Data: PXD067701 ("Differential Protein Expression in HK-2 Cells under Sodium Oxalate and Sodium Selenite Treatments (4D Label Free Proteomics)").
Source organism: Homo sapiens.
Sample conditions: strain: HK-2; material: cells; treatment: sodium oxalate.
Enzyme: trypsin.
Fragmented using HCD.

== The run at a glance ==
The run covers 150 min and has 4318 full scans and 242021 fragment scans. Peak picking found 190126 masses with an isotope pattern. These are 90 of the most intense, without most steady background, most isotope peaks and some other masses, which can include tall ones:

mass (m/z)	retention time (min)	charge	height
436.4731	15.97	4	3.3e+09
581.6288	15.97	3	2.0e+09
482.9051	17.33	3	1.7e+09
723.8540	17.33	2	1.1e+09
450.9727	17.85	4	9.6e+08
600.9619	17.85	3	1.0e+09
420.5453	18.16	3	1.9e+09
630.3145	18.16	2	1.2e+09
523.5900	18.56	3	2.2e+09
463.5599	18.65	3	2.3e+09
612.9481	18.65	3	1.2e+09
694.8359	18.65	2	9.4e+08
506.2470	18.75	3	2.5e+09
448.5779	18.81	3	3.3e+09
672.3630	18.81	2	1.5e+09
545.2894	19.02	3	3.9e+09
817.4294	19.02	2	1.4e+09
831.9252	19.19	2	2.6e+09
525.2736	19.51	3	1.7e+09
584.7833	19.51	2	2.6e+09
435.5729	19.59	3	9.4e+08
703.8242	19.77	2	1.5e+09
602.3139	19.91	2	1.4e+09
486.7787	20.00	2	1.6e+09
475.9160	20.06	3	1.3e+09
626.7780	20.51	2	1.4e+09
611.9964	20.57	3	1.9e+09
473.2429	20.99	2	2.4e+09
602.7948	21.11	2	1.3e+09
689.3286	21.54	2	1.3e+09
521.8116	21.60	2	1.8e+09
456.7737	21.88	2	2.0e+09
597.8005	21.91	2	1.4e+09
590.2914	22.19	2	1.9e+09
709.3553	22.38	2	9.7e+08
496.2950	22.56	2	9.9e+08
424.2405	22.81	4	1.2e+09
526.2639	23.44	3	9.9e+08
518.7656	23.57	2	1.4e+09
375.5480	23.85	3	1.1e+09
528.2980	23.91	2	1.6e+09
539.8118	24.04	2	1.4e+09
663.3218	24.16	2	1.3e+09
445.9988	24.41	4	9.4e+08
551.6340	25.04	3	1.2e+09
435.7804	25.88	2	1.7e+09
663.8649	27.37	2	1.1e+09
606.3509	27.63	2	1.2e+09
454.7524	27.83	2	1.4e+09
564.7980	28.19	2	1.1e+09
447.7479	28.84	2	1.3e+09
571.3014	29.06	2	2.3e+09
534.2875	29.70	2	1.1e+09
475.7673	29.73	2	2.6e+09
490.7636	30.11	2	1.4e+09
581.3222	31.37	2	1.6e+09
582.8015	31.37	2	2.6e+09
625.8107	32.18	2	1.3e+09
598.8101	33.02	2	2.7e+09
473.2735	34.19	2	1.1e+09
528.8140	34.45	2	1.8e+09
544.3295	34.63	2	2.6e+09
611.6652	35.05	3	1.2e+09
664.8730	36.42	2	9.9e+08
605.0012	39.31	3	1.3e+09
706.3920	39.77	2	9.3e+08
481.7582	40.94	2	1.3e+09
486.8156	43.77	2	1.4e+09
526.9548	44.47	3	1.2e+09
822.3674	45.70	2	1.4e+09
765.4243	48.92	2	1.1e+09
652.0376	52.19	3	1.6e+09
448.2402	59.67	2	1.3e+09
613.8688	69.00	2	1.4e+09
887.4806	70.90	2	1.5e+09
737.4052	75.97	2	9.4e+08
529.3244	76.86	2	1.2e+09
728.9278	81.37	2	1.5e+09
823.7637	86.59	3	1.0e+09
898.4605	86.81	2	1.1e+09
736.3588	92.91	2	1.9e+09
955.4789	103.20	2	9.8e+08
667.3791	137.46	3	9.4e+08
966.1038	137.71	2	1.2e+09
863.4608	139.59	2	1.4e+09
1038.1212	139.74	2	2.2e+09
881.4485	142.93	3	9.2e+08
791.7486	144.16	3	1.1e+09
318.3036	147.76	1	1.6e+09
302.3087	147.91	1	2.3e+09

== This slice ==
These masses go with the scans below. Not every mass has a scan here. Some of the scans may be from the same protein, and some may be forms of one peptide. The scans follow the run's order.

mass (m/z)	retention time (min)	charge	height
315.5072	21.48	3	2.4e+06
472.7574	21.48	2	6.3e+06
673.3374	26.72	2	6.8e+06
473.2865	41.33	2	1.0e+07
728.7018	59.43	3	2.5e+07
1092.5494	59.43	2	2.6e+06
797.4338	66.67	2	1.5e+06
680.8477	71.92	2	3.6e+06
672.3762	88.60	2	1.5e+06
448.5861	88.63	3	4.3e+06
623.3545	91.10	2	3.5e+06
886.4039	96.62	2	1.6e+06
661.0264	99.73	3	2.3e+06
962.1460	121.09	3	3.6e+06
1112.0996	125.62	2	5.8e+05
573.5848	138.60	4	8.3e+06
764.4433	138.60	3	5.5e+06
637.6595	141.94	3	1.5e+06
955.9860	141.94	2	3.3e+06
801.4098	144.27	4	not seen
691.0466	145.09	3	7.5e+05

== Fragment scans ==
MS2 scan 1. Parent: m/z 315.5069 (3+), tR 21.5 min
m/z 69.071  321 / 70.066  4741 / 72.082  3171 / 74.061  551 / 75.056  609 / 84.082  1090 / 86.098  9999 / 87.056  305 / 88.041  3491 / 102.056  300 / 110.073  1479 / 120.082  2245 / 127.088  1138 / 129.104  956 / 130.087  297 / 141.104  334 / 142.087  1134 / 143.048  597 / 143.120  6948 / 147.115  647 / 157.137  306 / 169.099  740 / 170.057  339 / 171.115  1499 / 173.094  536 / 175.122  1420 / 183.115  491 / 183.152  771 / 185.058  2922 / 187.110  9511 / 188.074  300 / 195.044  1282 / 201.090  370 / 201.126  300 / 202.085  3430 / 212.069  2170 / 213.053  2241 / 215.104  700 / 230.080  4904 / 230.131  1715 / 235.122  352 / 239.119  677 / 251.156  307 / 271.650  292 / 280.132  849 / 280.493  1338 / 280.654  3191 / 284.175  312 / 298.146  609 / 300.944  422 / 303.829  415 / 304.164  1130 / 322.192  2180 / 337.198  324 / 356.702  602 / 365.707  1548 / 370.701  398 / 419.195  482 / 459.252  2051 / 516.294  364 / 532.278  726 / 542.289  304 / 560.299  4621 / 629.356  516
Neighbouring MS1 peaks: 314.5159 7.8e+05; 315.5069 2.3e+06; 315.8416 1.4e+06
Assignment: DVGITHFR
Certainty: high
Ions assigned:
72.082,imm. V
74.061,imm. T
86.098,imm. L/I
88.041,a1
110.073,imm. H
120.082,imm. F
143.120,internal GI-CO
171.115,internal GI
175.122,y1
187.110,a2
215.104,b2
230.131,y3²⁺
239.119,internal TH
271.650,y4-H2O²⁺
280.654,y4²⁺
322.192,y2
337.198,y5²⁺
356.702,y6-H2O²⁺
365.707,y6²⁺
459.252,y3
542.289,y4-H2O
560.299,y4

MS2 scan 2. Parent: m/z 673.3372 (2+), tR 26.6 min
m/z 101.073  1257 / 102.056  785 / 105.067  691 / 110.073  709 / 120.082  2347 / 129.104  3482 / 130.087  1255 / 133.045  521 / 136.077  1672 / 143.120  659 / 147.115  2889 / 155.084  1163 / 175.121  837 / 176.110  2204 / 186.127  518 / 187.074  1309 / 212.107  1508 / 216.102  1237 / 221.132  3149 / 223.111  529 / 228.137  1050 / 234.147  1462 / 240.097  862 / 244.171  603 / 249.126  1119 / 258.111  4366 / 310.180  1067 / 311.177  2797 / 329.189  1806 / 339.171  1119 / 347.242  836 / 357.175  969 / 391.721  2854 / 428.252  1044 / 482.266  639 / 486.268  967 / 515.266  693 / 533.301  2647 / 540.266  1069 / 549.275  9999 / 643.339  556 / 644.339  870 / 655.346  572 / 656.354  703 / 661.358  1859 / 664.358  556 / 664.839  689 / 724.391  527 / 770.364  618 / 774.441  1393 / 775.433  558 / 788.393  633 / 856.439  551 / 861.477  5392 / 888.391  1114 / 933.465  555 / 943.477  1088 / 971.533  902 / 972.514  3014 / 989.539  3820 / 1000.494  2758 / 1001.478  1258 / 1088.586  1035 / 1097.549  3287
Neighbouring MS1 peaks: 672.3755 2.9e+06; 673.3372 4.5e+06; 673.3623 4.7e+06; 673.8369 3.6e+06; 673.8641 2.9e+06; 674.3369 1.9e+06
Assignment: FTPGSC[Carbamidomethyl]TLTAYK
Certainty: high
Ions assigned:
120.082,imm. F
129.104,y1-H2O
130.087,y1-NH3
133.045,imm. C(cam)
136.077,imm. Y
147.115,y1
221.132,a2
249.126,b2
310.180,y2
482.266,y4
540.266,y10-H2O²⁺
549.275,y10²⁺
856.439,y7
1000.494,y9
1097.549,y10

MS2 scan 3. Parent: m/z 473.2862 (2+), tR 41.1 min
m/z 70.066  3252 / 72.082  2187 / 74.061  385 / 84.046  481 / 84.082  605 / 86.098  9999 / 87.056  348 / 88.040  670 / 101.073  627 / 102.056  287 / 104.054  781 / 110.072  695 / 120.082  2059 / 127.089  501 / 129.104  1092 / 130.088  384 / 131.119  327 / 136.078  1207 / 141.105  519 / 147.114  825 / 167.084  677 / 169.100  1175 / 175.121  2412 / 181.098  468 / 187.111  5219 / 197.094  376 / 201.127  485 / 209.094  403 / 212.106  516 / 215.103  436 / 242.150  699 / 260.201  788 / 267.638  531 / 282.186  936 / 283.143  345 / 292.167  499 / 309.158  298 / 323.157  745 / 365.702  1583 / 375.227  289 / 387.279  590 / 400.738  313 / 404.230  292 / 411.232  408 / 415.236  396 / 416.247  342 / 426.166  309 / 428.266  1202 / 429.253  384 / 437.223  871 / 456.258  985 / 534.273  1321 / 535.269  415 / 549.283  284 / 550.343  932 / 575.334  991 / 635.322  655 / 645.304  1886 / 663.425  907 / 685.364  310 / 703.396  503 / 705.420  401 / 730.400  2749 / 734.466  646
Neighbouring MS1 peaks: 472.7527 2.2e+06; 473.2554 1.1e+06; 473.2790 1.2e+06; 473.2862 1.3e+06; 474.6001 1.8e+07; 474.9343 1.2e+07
Assignment: NPALYVLR
Certainty: low
Other candidates: APNIYLVR - very low
Ions assigned under the best match:
70.066,imm. P
72.082,imm. V
86.098,imm. L/I
87.056,a1
136.078,imm. Y
175.121,y1
212.106,b2
282.186,internal PAL
283.143,b3
387.279,y3
550.343,y4
663.425,y5
734.466,y6

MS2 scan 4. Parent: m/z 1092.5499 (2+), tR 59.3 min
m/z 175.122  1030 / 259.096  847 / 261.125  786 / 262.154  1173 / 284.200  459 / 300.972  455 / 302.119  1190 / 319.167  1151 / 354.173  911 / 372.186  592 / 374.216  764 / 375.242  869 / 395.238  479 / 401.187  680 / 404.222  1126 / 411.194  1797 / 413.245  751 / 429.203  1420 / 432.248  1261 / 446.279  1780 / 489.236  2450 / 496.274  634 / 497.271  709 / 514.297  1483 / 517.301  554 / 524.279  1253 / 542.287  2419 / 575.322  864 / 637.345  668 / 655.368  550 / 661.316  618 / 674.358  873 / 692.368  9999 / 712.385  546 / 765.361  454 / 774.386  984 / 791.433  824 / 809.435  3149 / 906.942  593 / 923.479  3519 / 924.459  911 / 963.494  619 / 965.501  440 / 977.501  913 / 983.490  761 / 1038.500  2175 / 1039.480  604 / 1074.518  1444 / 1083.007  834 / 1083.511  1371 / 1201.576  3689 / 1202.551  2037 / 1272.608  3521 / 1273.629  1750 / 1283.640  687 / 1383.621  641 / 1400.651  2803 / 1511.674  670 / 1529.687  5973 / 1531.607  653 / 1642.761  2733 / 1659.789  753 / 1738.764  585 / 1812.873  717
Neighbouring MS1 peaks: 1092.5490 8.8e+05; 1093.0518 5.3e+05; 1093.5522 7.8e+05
Assignment: EELGLIEQAYDNPHEALSR
Certainty: high
Ions assigned:
175.122,y1
259.096,b2
262.154,y2
284.200,internal LGL
354.173,b3-H2O
372.186,b3
375.242,y3
411.194,b4-H2O
413.245,internal ELGL
429.203,b4
446.279,y4
524.279,b5-H2O
542.287,b5
575.322,y5
637.345,b6-H2O
655.368,b6
712.385,y6
765.361,y13²⁺
791.433,y7-H2O
809.435,y7
906.942,y16²⁺
923.479,y8
963.494,y17²⁺
965.501,b9-H2O
983.490,b9
1038.500,y9
1083.511,precursor-H2O²⁺
1201.576,y10
1272.608,y11
1383.621,y12-NH3
1400.651,y12
1511.674,y13-H2O
1529.687,y13
1642.761,y14
1738.764,b15
1812.873,y16

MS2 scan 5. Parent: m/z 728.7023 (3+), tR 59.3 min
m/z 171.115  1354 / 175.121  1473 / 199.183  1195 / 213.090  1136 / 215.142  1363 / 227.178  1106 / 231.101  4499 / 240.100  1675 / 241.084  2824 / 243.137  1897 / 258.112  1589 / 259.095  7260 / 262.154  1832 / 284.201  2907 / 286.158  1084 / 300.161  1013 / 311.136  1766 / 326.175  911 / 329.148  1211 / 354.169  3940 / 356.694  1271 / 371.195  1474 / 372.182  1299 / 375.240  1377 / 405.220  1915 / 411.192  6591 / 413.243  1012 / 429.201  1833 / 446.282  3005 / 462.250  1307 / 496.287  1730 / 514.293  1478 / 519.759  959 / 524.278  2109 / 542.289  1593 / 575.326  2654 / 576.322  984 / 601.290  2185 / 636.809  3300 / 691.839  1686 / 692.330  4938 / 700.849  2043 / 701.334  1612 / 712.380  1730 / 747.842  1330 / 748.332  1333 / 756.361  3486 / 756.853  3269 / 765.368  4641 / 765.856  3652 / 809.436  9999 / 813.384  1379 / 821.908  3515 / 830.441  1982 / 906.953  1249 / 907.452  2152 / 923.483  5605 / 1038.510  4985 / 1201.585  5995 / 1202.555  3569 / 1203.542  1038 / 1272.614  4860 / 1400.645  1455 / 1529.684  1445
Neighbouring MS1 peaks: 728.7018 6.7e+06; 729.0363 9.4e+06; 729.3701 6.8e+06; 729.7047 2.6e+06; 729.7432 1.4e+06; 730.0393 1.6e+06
The same neutral mass as scan 4, in a different charge state and at about the same time. Shared peaks include that scan's y6, y7, y8, y9, y10, y11, y13²⁺ and y16²⁺.
Assignment: EELGLIEQAYDNPHEALSR
Certainty: high
Ions assigned:
171.115,internal LG
175.121,y1
199.183,internal LI-CO
215.142,internal EL-CO
227.178,internal LI
231.101,a2
240.100,internal EQ-H2O
241.084,b2-H2O
243.137,internal EL
258.112,internal EQ
259.095,b2
262.154,y2
284.201,internal LGL
300.161,internal ELG
311.136,internal EQA-H2O
329.148,internal EQA
354.169,b3-H2O
356.694,y6²⁺
371.195,internal IEQ
372.182,b3
375.240,y3
405.220,y7²⁺
411.192,b4-H2O
413.243,internal ELGL
429.201,b4
446.282,y4
462.250,y8²⁺
514.293,a5
519.759,y9²⁺
524.278,b5-H2O
542.289,b5
575.326,y5
601.290,y10²⁺
636.809,y11²⁺
691.839,y12-H2O²⁺
692.330,y12-NH3²⁺
700.849,y12²⁺
712.380,y6
756.361,y13-H2O²⁺
756.853,y13-NH3²⁺
765.368,y13²⁺
809.436,y7
813.384,y14-NH3²⁺
821.908,y14²⁺
906.953,y16²⁺
907.452,y16²⁺+i
923.483,y8
1038.510,y9
1201.585,y10
1272.614,y11

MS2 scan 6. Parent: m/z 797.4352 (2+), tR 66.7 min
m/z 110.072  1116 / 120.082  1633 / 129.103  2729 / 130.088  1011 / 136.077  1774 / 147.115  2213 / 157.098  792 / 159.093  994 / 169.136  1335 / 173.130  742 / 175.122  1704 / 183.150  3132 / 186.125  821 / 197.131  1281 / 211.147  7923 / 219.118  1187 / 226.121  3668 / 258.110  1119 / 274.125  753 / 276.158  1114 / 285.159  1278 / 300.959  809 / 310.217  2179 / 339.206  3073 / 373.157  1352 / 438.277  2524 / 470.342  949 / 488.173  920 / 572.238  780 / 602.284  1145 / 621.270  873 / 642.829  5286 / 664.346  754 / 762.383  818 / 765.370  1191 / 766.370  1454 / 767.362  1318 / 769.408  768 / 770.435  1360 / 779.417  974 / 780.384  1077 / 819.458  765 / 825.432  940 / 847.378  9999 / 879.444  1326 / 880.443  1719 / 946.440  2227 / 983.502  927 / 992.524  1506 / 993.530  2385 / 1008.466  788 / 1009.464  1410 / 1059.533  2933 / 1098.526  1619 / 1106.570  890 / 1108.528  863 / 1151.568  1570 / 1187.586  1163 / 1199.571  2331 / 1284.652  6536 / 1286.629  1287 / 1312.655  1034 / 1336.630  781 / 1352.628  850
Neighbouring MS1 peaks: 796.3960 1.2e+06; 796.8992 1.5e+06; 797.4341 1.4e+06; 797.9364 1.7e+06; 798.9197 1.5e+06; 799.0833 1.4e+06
Assignment: LPVPQLVPETEDEK
Certainty: high
Ions assigned:
129.103,y1-H2O
130.088,y1-NH3
147.115,y1
169.136,internal PV-CO
183.150,a2
197.131,internal PV
211.147,b2
226.121,internal PQ
276.158,y2
310.217,b3
339.206,internal PQL
438.277,internal VPQL
642.829,y11²⁺
847.378,y7
946.440,y8
1059.533,y9
1187.586,y10
1284.652,y11

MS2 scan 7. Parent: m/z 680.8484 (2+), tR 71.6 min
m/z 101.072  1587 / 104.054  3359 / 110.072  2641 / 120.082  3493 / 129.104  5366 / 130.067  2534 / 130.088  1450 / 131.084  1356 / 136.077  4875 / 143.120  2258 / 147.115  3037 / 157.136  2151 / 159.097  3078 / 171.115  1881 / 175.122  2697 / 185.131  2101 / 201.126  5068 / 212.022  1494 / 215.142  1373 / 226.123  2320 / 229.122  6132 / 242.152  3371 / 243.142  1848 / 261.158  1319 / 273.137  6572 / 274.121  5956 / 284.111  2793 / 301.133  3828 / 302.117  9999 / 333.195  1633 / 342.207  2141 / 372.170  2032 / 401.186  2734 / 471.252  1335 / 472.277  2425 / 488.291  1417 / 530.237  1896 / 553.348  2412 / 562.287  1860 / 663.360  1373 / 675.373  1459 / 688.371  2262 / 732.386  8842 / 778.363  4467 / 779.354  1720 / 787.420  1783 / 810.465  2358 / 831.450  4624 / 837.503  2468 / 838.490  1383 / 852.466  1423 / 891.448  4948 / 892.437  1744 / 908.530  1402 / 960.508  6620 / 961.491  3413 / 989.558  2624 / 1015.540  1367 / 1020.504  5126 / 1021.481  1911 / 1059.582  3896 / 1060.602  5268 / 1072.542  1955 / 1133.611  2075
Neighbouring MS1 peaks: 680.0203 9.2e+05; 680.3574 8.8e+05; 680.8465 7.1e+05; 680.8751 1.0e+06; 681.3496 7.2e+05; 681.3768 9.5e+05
Assignment: DWVEVGLQVC[Carbamidomethyl]R
Certainty: high
Ions assigned:
101.072,imm. Q
159.097,imm. W
175.122,y1
274.121,a2
284.111,b2-H2O
302.117,b2
401.186,b3
530.237,b4
562.287,y4
675.373,y5
732.386,y6
831.450,y7
960.508,y8
1059.582,y9

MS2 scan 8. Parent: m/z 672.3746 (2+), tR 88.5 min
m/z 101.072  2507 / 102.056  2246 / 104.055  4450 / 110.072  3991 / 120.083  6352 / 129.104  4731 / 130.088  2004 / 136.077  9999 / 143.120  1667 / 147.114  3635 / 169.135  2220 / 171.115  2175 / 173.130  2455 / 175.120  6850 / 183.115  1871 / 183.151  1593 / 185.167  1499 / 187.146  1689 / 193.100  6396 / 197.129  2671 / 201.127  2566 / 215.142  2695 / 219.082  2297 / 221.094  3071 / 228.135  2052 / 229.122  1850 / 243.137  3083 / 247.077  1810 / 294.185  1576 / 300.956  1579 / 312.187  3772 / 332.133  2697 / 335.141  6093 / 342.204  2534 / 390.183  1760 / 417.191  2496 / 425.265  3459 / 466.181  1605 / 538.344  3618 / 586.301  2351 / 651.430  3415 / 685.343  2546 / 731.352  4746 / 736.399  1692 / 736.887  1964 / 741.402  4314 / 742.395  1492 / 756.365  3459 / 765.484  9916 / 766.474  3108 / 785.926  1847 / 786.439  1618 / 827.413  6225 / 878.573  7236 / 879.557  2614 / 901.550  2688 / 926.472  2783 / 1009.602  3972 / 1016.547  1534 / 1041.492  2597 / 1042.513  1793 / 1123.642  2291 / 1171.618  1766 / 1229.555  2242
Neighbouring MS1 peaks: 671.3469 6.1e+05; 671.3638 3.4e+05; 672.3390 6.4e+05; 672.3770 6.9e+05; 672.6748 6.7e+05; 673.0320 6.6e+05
Assignment: GYNMLNLLIHR
Certainty: high
Ions assigned:
104.055,imm. M
110.072,imm. H
136.077,imm. Y
175.120,y1
193.100,a2
221.094,b2
312.187,y2
335.141,b3
425.265,y3
466.181,b4
538.344,y4
651.430,y5
765.484,y6
878.573,y7
1009.602,y8
1123.642,y9

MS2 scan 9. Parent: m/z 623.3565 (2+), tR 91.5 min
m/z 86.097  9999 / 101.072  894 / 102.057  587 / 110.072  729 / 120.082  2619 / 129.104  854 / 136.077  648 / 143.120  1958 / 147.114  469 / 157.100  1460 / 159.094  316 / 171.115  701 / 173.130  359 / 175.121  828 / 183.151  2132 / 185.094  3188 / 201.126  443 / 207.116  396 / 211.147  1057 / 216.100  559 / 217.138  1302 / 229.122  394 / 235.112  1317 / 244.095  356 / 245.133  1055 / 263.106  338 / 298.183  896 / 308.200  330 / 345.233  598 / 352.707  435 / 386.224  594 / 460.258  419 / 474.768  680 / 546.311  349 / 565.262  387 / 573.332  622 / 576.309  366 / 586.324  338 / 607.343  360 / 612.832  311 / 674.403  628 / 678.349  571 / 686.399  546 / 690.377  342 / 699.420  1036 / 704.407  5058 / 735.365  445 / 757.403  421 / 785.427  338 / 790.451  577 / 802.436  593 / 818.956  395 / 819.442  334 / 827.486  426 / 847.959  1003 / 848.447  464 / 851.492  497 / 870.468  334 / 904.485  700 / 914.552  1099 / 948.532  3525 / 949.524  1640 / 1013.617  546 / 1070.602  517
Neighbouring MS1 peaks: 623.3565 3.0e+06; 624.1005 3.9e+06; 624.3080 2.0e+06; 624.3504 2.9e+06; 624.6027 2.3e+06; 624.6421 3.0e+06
Assignment: SPIPFPPLSYK
Certainty: high
Ions assigned:
86.097,imm. L/I
120.082,imm. F
129.104,y1-H2O
136.077,imm. Y
147.114,y1
157.100,a2
173.130,internal LS-CO
183.151,internal PI-CO
185.094,b2
201.126,internal LS
211.147,internal PI
217.138,internal PF-CO
245.133,internal PF
298.183,b3
308.200,internal PIP
352.707,y6²⁺
474.768,y8²⁺
686.399,y6-H2O
704.407,y6
948.532,y8

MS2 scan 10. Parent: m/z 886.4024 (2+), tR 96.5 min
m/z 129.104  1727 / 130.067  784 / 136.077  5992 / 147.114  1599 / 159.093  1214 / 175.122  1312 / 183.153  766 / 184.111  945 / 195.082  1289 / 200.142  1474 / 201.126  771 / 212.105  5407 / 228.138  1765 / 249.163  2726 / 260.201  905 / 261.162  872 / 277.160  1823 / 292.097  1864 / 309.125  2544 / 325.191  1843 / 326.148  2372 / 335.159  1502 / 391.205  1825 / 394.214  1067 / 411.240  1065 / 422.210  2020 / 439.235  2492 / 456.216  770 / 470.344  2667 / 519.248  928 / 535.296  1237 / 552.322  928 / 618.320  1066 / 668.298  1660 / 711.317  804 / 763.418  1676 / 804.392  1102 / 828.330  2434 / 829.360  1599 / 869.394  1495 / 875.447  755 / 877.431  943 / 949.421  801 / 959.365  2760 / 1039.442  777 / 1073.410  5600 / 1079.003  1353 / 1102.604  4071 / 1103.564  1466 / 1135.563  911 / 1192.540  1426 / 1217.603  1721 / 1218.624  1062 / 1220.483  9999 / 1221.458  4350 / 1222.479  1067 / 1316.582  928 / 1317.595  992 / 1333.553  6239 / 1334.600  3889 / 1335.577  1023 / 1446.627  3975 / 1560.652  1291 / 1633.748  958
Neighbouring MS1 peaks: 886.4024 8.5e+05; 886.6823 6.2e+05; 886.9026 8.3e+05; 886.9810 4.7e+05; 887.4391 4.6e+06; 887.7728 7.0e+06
Assignment: NPNLLFNMC[Carbamidomethyl]GFEC[Carbamidomethyl]R
Certainty: high
Ions assigned:
175.122,y1
184.111,a2
195.082,b2-NH3
200.142,internal NL-CO
212.105,b2
228.138,internal NL
261.162,internal LF
309.125,b3-NH3
325.191,internal PNL
326.148,b3
335.159,y2
411.240,a4
422.210,b4-NH3
439.235,b4
535.296,b5-NH3
552.322,b5
668.298,y5
828.330,y6
829.360,y13²⁺
959.365,y7
1073.410,y8
1220.483,y9
1333.553,y10
1446.627,y11

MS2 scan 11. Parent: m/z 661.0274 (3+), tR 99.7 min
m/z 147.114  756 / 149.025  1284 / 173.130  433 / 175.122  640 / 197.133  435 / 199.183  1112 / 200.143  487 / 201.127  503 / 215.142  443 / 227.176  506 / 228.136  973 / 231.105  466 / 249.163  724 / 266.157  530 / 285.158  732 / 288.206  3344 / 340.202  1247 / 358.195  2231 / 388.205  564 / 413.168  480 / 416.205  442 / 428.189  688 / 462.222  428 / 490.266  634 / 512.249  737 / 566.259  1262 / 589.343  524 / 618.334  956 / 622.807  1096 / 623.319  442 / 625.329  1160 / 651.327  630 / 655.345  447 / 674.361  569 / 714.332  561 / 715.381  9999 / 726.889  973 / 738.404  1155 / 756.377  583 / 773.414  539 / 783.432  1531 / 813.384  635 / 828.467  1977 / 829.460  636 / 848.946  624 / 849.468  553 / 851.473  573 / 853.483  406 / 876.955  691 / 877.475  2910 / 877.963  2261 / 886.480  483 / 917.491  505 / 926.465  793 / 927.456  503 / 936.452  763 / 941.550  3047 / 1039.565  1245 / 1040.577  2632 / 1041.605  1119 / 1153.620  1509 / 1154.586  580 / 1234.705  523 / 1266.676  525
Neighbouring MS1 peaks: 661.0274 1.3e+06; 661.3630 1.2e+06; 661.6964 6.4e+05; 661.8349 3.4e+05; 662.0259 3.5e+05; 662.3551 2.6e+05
Assignment: GGLGMLSMGHVLIPQSDLR
Certainty: high
Ions assigned:
173.130,internal LS-CO
175.122,y1
199.183,internal LI-CO
200.143,a3
201.127,internal LS
227.176,internal LI
228.136,b3
285.158,b4
288.206,y2
358.195,y6²⁺
388.205,a5
416.205,b5
462.222,b10-H2O²⁺
490.266,y4
589.343,y10²⁺
618.334,y5
655.345,precursor-NH3³⁺
674.361,y12-H2O²⁺
715.381,y6
726.889,y13²⁺
783.432,y14²⁺
828.467,y7
848.946,y15²⁺
877.475,y16²⁺
941.550,y8
1234.705,y11
1266.676,b13

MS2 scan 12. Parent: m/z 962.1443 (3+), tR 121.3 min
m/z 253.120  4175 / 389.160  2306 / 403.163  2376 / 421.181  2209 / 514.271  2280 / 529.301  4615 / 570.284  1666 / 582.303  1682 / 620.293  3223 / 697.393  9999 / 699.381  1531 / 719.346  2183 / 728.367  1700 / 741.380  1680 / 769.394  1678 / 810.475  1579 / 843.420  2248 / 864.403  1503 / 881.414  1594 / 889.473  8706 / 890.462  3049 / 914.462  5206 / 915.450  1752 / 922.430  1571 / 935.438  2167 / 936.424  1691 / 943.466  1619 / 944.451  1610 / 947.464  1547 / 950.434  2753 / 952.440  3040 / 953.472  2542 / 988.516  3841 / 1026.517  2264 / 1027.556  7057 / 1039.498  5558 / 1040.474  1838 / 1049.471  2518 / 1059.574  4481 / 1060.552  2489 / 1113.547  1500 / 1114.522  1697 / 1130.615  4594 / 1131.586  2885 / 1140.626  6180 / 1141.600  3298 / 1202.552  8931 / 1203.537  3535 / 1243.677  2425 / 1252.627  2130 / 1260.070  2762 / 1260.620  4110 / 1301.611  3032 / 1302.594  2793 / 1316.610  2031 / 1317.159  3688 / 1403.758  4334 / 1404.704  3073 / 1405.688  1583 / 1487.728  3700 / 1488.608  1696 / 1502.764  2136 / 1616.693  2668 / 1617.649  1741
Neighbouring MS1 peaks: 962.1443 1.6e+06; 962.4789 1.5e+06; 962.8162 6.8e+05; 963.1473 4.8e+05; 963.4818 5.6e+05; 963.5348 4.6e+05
Assignment: PSHFLNFALLQEGEVYSADREDLYA
Certainty: fairly high
Ions assigned:
253.120,y2
514.271,b9²⁺
582.303,b5
699.381,b12²⁺
843.420,b7
881.414,y7
914.462,b8
952.440,y8
1027.556,b9
1140.626,b10
1202.552,y10
1301.611,y11
1616.693,y14

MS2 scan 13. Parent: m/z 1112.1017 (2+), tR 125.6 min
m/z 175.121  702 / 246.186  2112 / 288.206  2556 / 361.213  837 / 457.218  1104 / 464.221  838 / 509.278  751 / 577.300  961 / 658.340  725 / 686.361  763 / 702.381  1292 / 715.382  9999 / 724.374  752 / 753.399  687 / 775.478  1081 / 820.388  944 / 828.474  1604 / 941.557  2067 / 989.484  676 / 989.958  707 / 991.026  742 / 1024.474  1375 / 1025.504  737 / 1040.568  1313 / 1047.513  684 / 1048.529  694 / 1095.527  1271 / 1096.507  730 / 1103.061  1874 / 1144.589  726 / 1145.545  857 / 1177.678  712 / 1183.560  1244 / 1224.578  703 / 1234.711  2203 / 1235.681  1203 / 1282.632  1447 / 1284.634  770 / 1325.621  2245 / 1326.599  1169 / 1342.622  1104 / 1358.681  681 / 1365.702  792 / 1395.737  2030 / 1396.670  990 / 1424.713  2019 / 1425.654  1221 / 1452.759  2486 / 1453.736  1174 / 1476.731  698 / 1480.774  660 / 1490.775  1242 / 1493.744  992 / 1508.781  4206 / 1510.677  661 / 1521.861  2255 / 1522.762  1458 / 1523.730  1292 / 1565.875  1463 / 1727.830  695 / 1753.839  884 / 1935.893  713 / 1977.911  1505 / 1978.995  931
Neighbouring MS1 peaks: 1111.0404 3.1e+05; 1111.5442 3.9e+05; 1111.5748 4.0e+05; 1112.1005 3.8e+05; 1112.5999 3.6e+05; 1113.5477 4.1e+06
Relative to scan 11, the neutral mass is about 242.13 Da heavier. The peaks in common include scan 11's y1, y2, y6, y7, y8 and y11. Moved by the same mass: that scan's b5 to 658.340 (b7 here), b13 to 1508.781 (b15 here).
Assignment: ELGGLGMLSMGHVLIPQSDLR
Certainty: high
Ions assigned:
175.121,y1
288.206,y2
509.278,b6-H2O
658.340,b7
715.382,y6
753.399,b8-H2O
828.474,y7
941.557,y8
989.484,b10
991.026,y19²⁺
1103.061,precursor-H2O²⁺
1177.678,y10
1183.560,b12
1234.711,y11
1282.632,b13
1395.737,b14
1452.759,y13
1490.775,b15-H2O
1508.781,b15
1565.875,y14

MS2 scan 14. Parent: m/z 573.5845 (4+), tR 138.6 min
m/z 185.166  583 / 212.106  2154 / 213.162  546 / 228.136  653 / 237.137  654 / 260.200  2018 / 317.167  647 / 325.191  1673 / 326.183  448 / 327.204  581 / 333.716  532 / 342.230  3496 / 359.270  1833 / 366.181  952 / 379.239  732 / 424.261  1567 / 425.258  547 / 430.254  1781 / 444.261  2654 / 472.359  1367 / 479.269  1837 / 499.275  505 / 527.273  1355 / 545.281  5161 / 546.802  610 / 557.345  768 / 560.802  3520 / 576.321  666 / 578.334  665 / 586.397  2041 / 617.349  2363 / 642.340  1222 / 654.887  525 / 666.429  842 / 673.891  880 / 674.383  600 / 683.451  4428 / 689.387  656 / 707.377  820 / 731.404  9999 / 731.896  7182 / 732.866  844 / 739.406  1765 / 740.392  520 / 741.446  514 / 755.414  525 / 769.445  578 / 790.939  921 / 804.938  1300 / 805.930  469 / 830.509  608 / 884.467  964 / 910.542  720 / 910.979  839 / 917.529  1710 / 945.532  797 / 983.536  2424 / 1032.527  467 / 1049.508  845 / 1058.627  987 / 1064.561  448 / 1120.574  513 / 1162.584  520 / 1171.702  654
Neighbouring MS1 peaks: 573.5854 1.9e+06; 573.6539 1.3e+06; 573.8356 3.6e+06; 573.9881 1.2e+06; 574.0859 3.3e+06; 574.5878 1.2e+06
Assignment: KGMLDPLEVHLLDFPNIVIK
Certainty: high
Ions assigned:
185.166,internal IV-CO
212.106,internal PN
213.162,internal IV
228.136,internal NI
237.137,internal VH
260.200,y2
317.167,b3
325.191,internal PNI
327.204,internal NIV
333.716,y6-NH3²⁺
342.230,y6²⁺
359.270,y3
366.181,internal EVH
424.261,internal PNIV
430.254,b4
472.359,y4
479.269,internal LEVH
527.273,b5-H2O
545.281,b5
560.802,b10²⁺
576.321,internal PLEVH
586.397,y5
617.349,b11²⁺
642.340,b6
654.887,y11²⁺
666.429,y6-NH3
673.891,b12²⁺
683.451,y6
731.404,b13²⁺
755.414,b7
804.938,b14²⁺
830.509,y7
884.467,b8
945.532,y8
983.536,b9
1058.627,y9
1120.574,b10
1171.702,y10

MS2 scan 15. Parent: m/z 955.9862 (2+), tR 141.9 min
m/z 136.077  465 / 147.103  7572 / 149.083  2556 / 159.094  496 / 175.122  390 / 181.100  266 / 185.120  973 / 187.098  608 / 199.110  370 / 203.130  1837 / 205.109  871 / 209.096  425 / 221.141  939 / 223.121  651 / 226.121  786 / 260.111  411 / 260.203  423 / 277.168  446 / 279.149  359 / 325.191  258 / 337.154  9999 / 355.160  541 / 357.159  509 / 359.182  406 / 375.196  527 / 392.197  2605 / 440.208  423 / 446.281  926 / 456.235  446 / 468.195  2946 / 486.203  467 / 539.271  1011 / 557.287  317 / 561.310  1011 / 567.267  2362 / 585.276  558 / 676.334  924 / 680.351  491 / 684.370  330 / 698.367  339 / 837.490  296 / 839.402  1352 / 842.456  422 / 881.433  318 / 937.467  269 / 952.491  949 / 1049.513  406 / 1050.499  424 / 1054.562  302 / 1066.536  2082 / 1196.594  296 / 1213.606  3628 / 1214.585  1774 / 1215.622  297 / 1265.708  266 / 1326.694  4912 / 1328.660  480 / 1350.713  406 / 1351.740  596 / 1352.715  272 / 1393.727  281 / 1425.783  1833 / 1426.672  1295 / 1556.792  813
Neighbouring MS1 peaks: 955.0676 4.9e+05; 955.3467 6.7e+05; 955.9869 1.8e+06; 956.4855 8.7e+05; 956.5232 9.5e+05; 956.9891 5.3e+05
Assignment: EPQMVLFNLYDDWLK
Certainty: high
Ions assigned:
136.077,imm. Y
159.094,imm. W
199.110,a2
209.096,b2-H2O
226.121,internal PQ
260.111,internal QM
260.203,y2
337.154,b3-H2O
355.160,b3
359.182,internal QMV
446.281,y3
456.235,internal PQMV
468.195,b4-H2O
486.203,b4
561.310,y4
567.267,b5-H2O
585.276,b5
676.334,y5
680.351,b6-H2O
698.367,b6
839.402,y6
952.491,y7
1049.513,y8-NH3
1054.562,b9-H2O
1066.536,y8
1196.594,y9-NH3
1213.606,y9
1326.694,y10
1425.783,y11
1556.792,y12

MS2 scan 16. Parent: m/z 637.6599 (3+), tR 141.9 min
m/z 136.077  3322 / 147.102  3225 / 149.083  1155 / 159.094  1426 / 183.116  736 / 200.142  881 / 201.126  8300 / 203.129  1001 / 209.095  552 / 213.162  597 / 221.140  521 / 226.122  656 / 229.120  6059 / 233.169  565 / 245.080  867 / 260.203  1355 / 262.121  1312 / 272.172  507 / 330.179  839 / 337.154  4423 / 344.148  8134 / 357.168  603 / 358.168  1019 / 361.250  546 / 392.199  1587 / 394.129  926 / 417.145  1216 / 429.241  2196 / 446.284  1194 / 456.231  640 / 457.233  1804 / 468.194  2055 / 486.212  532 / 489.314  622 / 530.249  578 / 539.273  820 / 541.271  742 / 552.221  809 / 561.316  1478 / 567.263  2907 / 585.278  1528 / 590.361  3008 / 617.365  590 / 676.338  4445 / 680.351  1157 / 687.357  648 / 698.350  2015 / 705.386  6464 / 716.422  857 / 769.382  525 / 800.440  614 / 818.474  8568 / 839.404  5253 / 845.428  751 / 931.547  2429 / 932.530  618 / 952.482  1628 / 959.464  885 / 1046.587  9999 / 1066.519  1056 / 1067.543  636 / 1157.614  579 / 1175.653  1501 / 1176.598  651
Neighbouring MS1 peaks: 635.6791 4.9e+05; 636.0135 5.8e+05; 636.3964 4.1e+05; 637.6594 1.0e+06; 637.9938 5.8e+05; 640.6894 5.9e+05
The same neutral mass as scan 15, in a different charge state and at about the same time. Recurring here: that scan's b5, y2, y3, y4, y5, y6, y7 and y8.
Assignment: EPQMVLFNLYDDWLK
Certainty: high
Ions assigned:
136.077,imm. Y
159.094,imm. W
209.095,b2-H2O
260.203,y2
337.154,b3-H2O
394.129,internal YDD
417.145,internal DDW
429.241,y3-NH3
446.284,y3
456.231,internal PQMV
468.194,b4-H2O
486.212,b4
561.316,y4
567.263,b5-H2O
585.278,b5
676.338,y5
680.351,b6-H2O
698.350,b6
839.404,y6
845.428,b7
952.482,y7
959.464,b8
1066.519,y8

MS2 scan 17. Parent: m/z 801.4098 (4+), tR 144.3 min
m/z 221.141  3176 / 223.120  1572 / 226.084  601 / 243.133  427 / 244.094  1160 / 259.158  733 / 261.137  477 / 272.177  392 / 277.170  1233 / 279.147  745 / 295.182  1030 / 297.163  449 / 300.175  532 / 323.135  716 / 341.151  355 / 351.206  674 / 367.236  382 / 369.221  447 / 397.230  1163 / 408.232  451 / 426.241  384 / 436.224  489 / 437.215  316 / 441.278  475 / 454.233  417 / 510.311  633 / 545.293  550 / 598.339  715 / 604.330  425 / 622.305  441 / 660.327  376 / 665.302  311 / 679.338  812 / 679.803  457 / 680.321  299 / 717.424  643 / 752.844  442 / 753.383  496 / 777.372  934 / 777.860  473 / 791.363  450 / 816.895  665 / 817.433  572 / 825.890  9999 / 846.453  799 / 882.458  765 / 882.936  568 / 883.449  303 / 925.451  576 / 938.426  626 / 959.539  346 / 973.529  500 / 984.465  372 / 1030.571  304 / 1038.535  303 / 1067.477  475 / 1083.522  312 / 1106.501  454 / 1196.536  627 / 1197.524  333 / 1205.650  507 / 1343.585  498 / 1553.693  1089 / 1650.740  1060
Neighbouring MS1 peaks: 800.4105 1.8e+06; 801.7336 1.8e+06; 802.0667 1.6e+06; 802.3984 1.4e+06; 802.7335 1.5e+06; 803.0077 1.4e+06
Assignment: IHESIVMDLC[Carbamidomethyl]QVFDQELDALEIETVQK
Certainty: fairly high
Ions assigned:
604.330,y5
717.424,y6
846.453,y7
925.451,b8
959.539,y8
1030.571,y9
1038.535,b9

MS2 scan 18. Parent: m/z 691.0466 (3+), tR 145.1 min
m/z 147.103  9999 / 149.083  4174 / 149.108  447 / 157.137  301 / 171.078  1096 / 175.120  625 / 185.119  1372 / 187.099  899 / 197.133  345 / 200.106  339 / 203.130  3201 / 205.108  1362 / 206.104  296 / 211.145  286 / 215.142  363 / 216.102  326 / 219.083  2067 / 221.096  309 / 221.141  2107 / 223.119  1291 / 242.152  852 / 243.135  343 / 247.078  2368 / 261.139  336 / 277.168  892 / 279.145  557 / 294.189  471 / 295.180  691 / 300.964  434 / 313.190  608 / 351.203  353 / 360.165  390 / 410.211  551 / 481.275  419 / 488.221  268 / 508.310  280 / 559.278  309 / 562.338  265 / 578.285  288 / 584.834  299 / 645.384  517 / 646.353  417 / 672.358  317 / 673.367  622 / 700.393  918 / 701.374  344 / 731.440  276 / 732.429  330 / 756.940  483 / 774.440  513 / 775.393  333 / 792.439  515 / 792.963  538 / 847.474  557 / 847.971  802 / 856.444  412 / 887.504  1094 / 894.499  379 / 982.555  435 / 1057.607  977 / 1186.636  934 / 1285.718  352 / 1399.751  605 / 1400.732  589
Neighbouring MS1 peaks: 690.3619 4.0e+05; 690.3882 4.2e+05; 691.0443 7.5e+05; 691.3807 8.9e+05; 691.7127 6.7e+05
Assignment: DMIQALGGVEGILEHTLFK
Certainty: high
Ions assigned:
219.083,a2
242.152,internal ALG
247.078,b2
313.190,internal IQA
360.165,b3
488.221,b4
508.310,y4
645.384,y5
700.393,y13²⁺
792.439,y15²⁺
847.474,y16-H2O²⁺
847.971,y16-NH3²⁺
887.504,y7
982.555,y8-H2O
1057.607,y9
1186.636,y10
1285.718,y11
1399.751,y13

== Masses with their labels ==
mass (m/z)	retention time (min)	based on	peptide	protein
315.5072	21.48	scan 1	DVGITHFR	PRPF8
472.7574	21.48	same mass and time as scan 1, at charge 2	DVGITHFR	PRPF8
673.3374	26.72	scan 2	FTPGSC[Carbamidomethyl]TLTAYK	PRPF8
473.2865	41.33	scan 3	NPALYVLR (only a guess)	PRPF8, if the peptide is right
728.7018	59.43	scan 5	EELGLIEQAYDNPHEALSR	PRPF8
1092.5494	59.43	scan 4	EELGLIEQAYDNPHEALSR	PRPF8
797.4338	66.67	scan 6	LPVPQLVPETEDEK	ACOT7
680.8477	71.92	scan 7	DWVEVGLQVC[Carbamidomethyl]R	PRPF8
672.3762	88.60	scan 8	GYNMLNLLIHR	PRPF8
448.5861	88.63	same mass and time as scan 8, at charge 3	GYNMLNLLIHR	PRPF8
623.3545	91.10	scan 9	SPIPFPPLSYK	PRPF8
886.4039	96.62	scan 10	NPNLLFNMC[Carbamidomethyl]GFEC[Carbamidomethyl]R	PRPF8
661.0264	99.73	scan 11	GGLGMLSMGHVLIPQSDLR	PRPF8
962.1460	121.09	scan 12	PSHFLNFALLQEGEVYSADREDLYA	PRPF8
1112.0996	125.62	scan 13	ELGGLGMLSMGHVLIPQSDLR	PRPF8
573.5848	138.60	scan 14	KGMLDPLEVHLLDFPNIVIK	PRPF8
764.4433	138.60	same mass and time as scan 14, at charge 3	KGMLDPLEVHLLDFPNIVIK	PRPF8
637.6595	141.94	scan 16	EPQMVLFNLYDDWLK	PRPF8
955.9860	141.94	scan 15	EPQMVLFNLYDDWLK	PRPF8
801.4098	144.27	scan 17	IHESIVMDLC[Carbamidomethyl]QVFDQELDALEIETVQK	PRPF8
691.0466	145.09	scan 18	DMIQALGGVEGILEHTLFK	PRPF8

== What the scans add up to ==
- Scans 1, 2, 4, 5, 7, 8, 9, 10, 11, 12, 13, 14, 15, 16, 17 and 18: 14 peptides of Pre-mRNA-processing-splicing factor 8 (PRPF8, Q6P2Q9). These scans cover residues 488-498, 500-510, 823-833, 862-880, 1182-1195, 1321-1341, 1347-1354, 1473-1491, 1585-1611, 1866-1885, 1911-1925, 2218-2229 and 2311-2335 of its 2335 residues. Scan 3 may belong here too.